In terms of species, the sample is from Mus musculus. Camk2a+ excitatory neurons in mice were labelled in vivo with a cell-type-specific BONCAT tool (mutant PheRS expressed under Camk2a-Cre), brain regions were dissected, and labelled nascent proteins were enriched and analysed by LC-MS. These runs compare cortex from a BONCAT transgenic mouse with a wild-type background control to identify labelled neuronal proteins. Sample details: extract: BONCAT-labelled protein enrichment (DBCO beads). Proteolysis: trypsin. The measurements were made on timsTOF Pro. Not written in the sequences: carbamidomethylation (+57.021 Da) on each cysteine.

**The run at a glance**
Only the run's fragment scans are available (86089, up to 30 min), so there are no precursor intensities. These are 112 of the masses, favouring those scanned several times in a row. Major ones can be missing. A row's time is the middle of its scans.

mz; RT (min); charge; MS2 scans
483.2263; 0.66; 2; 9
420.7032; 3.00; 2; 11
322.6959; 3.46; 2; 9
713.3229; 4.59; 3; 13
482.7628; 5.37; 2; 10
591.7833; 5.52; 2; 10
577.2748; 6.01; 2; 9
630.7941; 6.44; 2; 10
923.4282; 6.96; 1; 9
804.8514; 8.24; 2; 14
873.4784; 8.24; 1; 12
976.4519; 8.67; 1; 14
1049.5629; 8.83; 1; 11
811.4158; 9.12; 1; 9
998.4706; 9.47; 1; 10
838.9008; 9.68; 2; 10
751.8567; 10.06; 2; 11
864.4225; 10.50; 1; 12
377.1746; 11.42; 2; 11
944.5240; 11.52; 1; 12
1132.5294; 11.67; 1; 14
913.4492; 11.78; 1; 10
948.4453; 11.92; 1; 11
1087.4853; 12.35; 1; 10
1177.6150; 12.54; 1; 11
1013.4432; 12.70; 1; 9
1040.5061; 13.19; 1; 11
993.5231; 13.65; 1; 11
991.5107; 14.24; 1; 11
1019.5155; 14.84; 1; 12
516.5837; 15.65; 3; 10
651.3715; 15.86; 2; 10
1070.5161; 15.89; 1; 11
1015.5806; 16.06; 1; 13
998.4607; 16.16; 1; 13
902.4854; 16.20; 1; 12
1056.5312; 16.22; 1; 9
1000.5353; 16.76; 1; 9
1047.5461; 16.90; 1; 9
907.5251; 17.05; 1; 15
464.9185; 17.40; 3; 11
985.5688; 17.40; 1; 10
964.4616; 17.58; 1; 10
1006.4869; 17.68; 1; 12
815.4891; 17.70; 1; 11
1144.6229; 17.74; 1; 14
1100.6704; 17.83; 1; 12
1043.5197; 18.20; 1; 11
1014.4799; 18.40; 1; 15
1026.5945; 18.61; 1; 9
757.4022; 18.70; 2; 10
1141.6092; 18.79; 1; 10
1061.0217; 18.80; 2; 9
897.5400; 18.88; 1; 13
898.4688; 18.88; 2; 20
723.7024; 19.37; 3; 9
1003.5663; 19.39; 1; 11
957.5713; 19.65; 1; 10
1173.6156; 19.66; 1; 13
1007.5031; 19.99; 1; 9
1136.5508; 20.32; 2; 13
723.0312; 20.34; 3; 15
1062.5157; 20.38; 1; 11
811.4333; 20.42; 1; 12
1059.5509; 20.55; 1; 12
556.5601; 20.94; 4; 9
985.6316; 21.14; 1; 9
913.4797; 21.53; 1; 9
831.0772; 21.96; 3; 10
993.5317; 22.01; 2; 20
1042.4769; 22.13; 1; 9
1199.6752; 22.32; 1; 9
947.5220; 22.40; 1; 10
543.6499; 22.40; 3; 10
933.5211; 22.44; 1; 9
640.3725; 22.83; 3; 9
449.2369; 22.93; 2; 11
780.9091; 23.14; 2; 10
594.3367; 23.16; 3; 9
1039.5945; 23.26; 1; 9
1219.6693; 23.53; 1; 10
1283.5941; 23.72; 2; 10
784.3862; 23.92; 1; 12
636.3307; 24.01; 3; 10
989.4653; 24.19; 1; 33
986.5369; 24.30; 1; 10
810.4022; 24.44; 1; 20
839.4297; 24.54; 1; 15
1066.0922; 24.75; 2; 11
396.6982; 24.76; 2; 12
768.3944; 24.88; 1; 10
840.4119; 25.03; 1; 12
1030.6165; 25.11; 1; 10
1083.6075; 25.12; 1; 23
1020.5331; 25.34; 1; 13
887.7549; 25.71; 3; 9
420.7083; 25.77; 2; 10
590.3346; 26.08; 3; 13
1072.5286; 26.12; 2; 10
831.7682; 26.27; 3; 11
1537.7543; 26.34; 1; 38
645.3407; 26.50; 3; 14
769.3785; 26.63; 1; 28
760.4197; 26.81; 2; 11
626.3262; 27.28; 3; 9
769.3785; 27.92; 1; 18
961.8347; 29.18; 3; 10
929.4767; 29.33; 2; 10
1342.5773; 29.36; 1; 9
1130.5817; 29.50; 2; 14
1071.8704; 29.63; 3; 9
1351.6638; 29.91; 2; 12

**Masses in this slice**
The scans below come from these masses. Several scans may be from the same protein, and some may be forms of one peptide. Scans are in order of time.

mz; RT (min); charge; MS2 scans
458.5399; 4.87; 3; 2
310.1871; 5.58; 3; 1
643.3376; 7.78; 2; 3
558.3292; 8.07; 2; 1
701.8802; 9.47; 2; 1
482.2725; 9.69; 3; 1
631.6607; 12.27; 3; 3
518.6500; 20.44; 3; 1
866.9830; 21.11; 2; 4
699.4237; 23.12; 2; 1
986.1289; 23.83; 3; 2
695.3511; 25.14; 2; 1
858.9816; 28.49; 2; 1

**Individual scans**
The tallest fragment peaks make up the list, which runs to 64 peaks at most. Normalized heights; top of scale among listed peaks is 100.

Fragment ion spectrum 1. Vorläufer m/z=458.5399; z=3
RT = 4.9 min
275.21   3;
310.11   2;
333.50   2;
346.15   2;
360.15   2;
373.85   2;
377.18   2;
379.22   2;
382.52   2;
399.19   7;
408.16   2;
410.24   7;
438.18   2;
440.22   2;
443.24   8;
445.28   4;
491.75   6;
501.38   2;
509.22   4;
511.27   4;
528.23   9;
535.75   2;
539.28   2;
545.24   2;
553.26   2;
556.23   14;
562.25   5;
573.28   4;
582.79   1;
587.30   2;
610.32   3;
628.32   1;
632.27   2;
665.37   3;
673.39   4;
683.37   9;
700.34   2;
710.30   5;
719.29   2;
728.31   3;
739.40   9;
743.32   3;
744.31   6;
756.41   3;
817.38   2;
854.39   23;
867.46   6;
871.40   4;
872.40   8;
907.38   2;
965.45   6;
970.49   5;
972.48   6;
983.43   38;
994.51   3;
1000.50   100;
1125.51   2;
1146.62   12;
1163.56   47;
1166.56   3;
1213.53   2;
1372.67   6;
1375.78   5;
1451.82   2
Putative peptide: unidentified

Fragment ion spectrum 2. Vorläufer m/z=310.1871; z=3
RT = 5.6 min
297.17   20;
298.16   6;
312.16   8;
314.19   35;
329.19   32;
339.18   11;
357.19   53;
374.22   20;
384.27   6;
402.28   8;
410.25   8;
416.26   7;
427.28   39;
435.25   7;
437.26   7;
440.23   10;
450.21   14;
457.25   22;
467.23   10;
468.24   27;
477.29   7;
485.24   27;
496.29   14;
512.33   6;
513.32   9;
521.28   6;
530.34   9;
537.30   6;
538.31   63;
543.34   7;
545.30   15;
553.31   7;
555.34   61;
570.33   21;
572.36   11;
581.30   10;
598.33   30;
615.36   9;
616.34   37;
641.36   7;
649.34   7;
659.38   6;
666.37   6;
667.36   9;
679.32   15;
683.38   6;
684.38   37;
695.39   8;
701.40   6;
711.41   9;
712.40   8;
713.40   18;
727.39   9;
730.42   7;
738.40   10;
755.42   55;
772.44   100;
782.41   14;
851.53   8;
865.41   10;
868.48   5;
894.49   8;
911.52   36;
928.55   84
Putative peptide: RAEQLRR - 99%
Explained peaks: 772.44 y(6), 928.55 prec, 555.34 y(4)-NH3, 755.42 y(6)-NH3, 357.19 b(3), 427.28 y(3)-NH3, 684.38 y(5)-NH3, 314.19 y(2)-NH3, 329.19 a(3), 598.33 b(5), 485.24 b(4), 457.25 a(4), 570.33 a(5), 339.18 b(3)-H2O, 572.36 y(4), 467.23 b(4)-H2O, 581.30 b(5)-NH3, 701.40 y(5)

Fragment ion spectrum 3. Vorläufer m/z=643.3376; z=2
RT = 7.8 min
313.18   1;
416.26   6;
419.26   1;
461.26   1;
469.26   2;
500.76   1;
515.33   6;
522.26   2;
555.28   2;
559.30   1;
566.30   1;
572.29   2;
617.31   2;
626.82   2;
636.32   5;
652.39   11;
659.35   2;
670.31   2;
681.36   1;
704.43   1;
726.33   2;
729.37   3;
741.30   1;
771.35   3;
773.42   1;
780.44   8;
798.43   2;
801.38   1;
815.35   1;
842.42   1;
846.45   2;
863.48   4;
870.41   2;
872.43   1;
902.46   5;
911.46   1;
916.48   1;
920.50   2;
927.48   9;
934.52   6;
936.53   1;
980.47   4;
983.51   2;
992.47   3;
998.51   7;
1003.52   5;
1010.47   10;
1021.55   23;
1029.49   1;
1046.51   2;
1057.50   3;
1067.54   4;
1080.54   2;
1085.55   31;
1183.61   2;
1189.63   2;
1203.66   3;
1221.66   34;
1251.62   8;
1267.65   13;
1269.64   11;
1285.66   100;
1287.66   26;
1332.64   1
Putative peptide: TVSAM[Oxidation]QHVLQR - 99%
Explained peaks: 1285.66 prec, 1085.55 y(9), 1021.55 y(9)-CH4SO, 652.39 y(5), 927.48 y(7), 780.44 y(6), 998.51 y(8), 416.26 y(3), 934.52 y(8)-CH4SO, 515.33 y(4), 1067.54 y(9)-H2O, 863.48 y(7)-CH4SO, 771.35 b(7), 983.51 b(9), 870.41 b(8), 842.42 a(8)

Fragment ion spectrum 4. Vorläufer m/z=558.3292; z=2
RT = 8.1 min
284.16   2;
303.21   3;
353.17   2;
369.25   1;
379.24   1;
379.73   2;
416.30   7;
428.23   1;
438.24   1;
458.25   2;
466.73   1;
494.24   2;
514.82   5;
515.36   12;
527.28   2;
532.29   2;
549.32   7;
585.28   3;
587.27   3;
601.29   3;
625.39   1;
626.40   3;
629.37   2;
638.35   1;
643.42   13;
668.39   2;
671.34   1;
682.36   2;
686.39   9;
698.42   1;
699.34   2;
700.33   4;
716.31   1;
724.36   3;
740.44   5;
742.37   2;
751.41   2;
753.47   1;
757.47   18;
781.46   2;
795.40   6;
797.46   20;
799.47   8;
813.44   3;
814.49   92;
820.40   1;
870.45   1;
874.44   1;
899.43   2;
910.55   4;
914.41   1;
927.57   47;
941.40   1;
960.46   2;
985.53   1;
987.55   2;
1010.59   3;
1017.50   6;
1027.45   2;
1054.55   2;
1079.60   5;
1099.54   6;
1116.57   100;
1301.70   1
Putative peptide: STIGNQVIRK - 99%
Explained peaks: 814.49 y(7), 927.57 y(8), 797.46 y(7)-NH3, 757.47 y(6), 643.42 y(5), 515.36 y(4), 416.30 y(3), 549.32 prec-H2O++, 740.44 y(6)-NH3, 514.82 y(9)++, 910.55 y(8)-NH3, 601.29 b(6), 303.21 y(2), 813.44 b(8), 626.40 y(5)-NH3, 284.16 b(3)-H2O, 682.36 b(7)-H2O, 379.24 y(6)++

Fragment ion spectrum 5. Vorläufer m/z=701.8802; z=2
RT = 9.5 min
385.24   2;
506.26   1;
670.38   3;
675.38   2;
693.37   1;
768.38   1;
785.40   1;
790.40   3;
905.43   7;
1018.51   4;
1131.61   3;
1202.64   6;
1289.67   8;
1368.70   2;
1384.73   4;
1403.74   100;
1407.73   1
Putative peptide: ISALLDDKDKER - 99%
Explained peaks: 1289.67 y(11), 905.43 y(7), 1202.64 y(10), 1018.51 y(8), 790.40 y(6), 1131.61 y(9), 675.38 y(5), 385.24 b(4), 693.37 prec-NH3++

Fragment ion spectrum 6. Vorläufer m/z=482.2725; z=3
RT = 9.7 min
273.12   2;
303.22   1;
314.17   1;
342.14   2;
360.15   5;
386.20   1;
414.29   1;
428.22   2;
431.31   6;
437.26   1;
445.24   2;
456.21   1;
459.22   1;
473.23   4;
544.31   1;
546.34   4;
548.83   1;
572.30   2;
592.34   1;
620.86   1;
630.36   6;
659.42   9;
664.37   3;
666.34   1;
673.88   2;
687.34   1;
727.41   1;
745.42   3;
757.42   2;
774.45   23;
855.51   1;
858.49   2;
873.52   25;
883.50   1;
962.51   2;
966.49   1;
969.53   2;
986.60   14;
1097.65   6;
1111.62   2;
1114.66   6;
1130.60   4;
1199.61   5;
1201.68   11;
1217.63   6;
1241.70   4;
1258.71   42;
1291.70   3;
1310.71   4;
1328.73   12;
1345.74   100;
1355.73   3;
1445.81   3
Putative peptide: VSGSQIVDIDKRK - 99%
Explained peaks: 1345.74 y(12), 1258.71 y(11), 873.52 y(7), 774.45 y(6), 986.60 y(8), 1201.68 y(10), 659.42 y(5), 431.31 y(3), 1114.66 y(9), 360.15 internal SGSQ, 546.34 y(4), 664.37 y(12)-H2O++, 572.30 b(6), 757.42 y(6)-NH3, 273.12 internal GSQ, 437.26 y(7)++, 459.22 b(5), 592.34 y(10)-H2O++, 620.86 y(11)-H2O++, 544.31 a(6), 303.22 y(2), 548.83 y(9)-H2O++, 414.29 y(3)-NH3, 386.20 internal GSQI, 855.51 y(7)-H2O

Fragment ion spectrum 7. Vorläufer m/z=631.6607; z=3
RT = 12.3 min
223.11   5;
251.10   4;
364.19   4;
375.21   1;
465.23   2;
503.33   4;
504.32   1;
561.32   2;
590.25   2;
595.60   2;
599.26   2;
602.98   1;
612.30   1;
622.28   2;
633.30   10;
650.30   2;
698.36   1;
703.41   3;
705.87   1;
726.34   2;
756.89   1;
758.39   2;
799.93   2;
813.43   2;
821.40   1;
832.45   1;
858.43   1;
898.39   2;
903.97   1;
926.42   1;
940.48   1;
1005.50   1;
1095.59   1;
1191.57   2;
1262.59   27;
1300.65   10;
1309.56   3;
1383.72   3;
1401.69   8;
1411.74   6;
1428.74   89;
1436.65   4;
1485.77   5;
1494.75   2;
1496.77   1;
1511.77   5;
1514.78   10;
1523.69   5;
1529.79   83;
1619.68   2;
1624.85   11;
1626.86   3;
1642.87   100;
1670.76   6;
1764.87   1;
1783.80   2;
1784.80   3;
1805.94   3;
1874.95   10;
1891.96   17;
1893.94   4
Putative peptide: SYLTPVRDEEAESLRK - 90%
Explained peaks: 1642.87 y(14), 1428.74 y(12), 1529.79 y(13), 1624.85 y(14)-H2O, 1511.77 y(13)-H2O, 223.11 a(2), 503.33 y(4), 251.10 b(2), 364.19 b(3), 1805.94 y(15), 703.41 y(6), 726.34 internal PVRDEE, 465.23 b(4), 813.43 y(14)-NH3++, 705.87 y(12)-H2O++, 832.45 y(7), 756.89 y(13)-NH3++

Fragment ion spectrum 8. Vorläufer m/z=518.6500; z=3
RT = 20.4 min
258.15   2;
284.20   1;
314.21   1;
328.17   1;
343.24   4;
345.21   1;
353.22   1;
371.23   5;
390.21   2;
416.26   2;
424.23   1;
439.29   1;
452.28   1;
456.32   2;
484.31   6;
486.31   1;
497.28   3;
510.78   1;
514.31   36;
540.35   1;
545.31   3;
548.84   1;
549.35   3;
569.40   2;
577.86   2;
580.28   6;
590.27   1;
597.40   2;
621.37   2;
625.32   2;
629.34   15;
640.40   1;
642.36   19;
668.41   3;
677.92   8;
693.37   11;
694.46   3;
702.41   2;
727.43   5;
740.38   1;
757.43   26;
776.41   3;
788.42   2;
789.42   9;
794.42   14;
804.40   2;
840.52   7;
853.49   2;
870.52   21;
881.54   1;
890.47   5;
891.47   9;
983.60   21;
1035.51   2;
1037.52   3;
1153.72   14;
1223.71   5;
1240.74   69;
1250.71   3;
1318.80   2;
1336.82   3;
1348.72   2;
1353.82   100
Putative peptide: SLLSGLLIKDPNKR - 99%
Explained peaks: 1353.82 y(12), 1240.74 y(11), 514.31 y(4), 757.43 y(6), 870.52 y(7), 983.60 y(8), 629.34 y(5), 1153.72 y(10), 1223.71 y(11)-NH3, 371.23 internal LLSG, 668.41 y(12)-H2O++, 497.28 y(4)-NH3, 1336.82 y(12)-NH3, 258.15 internal LSG, 853.49 y(7)-NH3, 548.84 y(9)++, 314.21 b(3), 284.20 internal GLL

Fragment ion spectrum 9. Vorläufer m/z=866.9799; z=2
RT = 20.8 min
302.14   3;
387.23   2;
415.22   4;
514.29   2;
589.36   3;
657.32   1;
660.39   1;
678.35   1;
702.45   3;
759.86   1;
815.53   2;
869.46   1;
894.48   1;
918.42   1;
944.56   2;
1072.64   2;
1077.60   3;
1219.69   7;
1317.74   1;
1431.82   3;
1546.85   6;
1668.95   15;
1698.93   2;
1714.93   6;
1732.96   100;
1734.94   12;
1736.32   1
Putative peptide: SVDLVM[Oxidation]QELINTVKK - 99%
Explained peaks: 1732.96 prec, 1219.69 y(10), 1546.85 y(13), 415.22 b(4), 702.45 y(6), 589.36 y(5), 302.14 b(3), 1431.82 y(12), 387.23 a(4), 1072.64 y(9), 944.56 y(8), 815.53 y(7), 514.29 b(5), 918.42 b(8)

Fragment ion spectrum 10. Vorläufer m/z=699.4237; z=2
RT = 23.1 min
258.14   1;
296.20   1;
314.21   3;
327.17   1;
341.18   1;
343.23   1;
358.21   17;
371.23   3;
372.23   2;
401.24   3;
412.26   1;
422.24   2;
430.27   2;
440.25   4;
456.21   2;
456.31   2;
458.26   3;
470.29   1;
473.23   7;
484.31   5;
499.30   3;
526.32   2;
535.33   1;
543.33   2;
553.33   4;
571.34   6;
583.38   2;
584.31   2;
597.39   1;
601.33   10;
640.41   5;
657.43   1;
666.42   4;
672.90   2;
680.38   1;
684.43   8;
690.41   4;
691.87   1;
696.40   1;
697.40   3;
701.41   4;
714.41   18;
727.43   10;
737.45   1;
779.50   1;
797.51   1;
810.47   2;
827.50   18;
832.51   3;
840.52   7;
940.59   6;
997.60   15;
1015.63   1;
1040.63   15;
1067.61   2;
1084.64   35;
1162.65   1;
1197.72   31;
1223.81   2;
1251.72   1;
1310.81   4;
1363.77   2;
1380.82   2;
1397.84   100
Relative to scan 8, the neutral mass is about 156.10 Da lighter. Shared peaks include that scan's b(3). Moved by the same mass: that scan's y(4) to 358.21 (y(3) here), y(5) to 473.23 (y(4) here), y(6) to 601.33 (y(5) here), y(7) to 714.41 (y(6) here), y(8) to 827.50 (y(7) here).
Putative peptide: SLLSGLLIKDPNK - 99%
Explained peaks: 1397.84 prec, 1084.64 y(10), 1197.72 y(11), 714.41 y(6), 827.50 y(7), 358.21 y(3), 997.60 y(9), 1040.63 b(10), 601.33 y(5), 684.43 b(7), 473.23 y(4), 940.59 y(8), 571.34 b(6), 666.42 b(7)-H2O, 1310.81 y(12), 440.25 b(5)-H2O, 553.33 b(6)-H2O, 690.41 prec-H2O++, 458.26 b(5), 697.40 y(6)-NH3, 371.23 internal LLSG, 499.30 y(9)++, 314.21 b(3), 401.24 b(4), 456.21 y(4)-NH3, 584.31 y(5)-NH3, 810.47 y(7)-NH3, 1067.61 y(10)-NH3, 430.27 a(5), 696.40 y(6)-H2O, 341.18 y(3)-NH3, 258.14 internal LSG, 296.20 b(3)-H2O, 1251.72 b(12), 797.51 b(8), 779.50 b(8)-H2O

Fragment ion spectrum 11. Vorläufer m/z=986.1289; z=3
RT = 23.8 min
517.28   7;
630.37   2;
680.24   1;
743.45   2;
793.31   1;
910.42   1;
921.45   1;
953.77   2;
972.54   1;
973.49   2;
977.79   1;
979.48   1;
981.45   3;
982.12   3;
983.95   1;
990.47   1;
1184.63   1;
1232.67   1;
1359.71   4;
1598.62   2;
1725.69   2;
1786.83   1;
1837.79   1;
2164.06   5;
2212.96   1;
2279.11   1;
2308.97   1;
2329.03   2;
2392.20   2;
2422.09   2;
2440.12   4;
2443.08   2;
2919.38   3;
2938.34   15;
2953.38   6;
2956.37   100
Putative peptide: EFCENLSADCRENVIM[Oxidation]TQILPCIK - 90%
Explained peaks: 2956.37 prec, 517.28 y(4), 2164.06 y(18), 2440.12 b(20), 630.37 y(5), 2422.09 b(20)-H2O, 743.45 y(6), 793.31 b(6), 2308.97 b(19)-H2O, 1232.67 y(10), 972.54 y(8), 680.24 b(5), 1837.79 b(15)

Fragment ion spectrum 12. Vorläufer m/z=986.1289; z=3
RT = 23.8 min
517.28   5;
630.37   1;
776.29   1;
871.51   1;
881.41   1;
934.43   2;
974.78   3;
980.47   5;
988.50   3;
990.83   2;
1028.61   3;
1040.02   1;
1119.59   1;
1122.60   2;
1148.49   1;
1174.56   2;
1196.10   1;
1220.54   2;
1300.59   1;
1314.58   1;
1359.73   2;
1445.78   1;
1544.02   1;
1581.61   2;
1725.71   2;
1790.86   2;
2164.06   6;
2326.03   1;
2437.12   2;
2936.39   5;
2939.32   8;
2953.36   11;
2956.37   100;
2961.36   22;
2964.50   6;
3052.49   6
Putative peptide: EFCENLSADCRENVIM[Oxidation]TQILPCIK - 90%
Explained peaks: 2956.37 prec, 2164.06 y(18), 517.28 y(4), 871.51 y(7), 776.29 b(6)-NH3, 1445.78 y(12), 1196.10 y(20)++, 1119.59 y(9)

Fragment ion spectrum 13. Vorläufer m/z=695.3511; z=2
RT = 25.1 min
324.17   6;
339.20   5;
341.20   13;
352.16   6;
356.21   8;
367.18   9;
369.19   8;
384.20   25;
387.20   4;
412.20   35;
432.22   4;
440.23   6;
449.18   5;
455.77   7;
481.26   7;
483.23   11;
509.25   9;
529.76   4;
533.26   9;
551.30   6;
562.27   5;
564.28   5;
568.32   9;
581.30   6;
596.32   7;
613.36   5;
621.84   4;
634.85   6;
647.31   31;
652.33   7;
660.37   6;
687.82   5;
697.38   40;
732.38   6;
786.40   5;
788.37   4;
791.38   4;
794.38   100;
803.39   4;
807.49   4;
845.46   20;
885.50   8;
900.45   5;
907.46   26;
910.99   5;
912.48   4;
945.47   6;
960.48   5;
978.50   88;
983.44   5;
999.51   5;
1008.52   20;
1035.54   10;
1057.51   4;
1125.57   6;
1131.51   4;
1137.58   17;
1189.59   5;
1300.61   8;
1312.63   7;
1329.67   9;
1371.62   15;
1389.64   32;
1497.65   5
Putative peptide: [Formyl]-HVFAIFNTEQR - 45%; alternatively [Formyl]-HVFALFNTEQR - 45%
Explained peaks for the leading candidate: 794.38 y(6), 978.50 y(8), 412.20 b(3), 647.31 y(5), 907.46 y(7), 384.20 a(3), 483.23 b(4), 568.32 a(5), 596.32 b(5), 1125.57 y(9), 960.48 y(8)-H2O, 432.22 y(3)

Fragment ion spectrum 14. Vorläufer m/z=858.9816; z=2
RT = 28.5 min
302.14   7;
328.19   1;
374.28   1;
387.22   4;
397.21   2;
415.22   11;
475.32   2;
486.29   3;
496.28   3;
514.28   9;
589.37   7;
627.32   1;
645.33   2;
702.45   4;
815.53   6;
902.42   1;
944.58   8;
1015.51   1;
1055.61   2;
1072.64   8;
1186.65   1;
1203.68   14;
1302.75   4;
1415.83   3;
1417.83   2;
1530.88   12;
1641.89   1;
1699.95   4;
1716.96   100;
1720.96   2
Against scan 9, this peptide measures about 16.00 Da lighter. The peaks in common include scan 9's b(3), b(4), b(5), y(5), y(6), y(7), y(8) and y(9). Moved by the same mass: that scan's b(8) to 902.42, y(10) to 1203.68, y(12) to 1415.83.
Putative peptide: SVDLVMQELINTVKK - 99%
Explained peaks: 1716.96 prec, 1203.68 y(10), 415.22 b(4), 514.28 b(5), 1072.64 y(9), 944.58 y(8), 302.14 b(3), 589.37 y(5), 815.53 y(7), 1302.75 y(11), 387.22 a(4), 702.45 y(6), 486.29 a(5), 496.28 b(5)-H2O, 1415.83 y(12), 645.33 b(6), 475.32 y(4), 397.21 b(4)-H2O, 1055.61 y(9)-NH3, 328.19 internal VDL, 1015.51 b(9), 627.32 b(6)-H2O, 902.42 b(8), 1186.65 y(10)-NH3, 374.28 y(3)

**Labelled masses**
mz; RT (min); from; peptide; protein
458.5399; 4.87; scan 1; unassigned; -
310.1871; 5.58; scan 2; RAEQLRR; Ppp1r12b
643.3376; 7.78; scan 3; TVSAM[Oxidation]QHVLQR; Pdxk
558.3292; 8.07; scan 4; STIGNQVIRK; Dnm3
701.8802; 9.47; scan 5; ISALLDDKDKER; Ppp1r12b
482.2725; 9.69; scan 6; VSGSQIVDIDKRK; Gabarapl2
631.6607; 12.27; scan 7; SYLTPVRDEEAESLRK; Ppp1r12b
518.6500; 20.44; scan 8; SLLSGLLIKDPNKR; Akt3
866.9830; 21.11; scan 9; SVDLVM[Oxidation]QELINTVKK; Dnm3
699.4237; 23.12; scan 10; SLLSGLLIKDPNK; Akt3
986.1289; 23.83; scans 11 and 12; EFCENLSADCRENVIM[Oxidation]TQILPCIK; Ppp2r1a
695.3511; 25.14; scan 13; [Formyl]-HVFAIFNTEQR (I or L uncertain); Dnm3 (or a close relative)
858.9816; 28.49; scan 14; SVDLVMQELINTVKK; Dnm3

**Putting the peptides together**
- Scans 2, 5 and 7: 3 peptides of Protein phosphatase 1 regulatory subunit 12B (Ppp1r12b, Q8BG95). These scans cover residues 19-25, 476-487 and 617-632 of its 976 residues.
- Scans 4, 9, 13 and 14: 3 peptides of Dynamin-3 (Dnm3, Q8BZ98). These scans cover residues 427-441, 510-519 and 580-590 of its 863 residues. 1 of the peptides could also come from a close relative.
- Scans 8 and 10: 2 peptides of RAC-gamma serine/threonine-protein kinase (Akt3, Q9WUA6). These scans cover residues 375-388 of its 479 residues.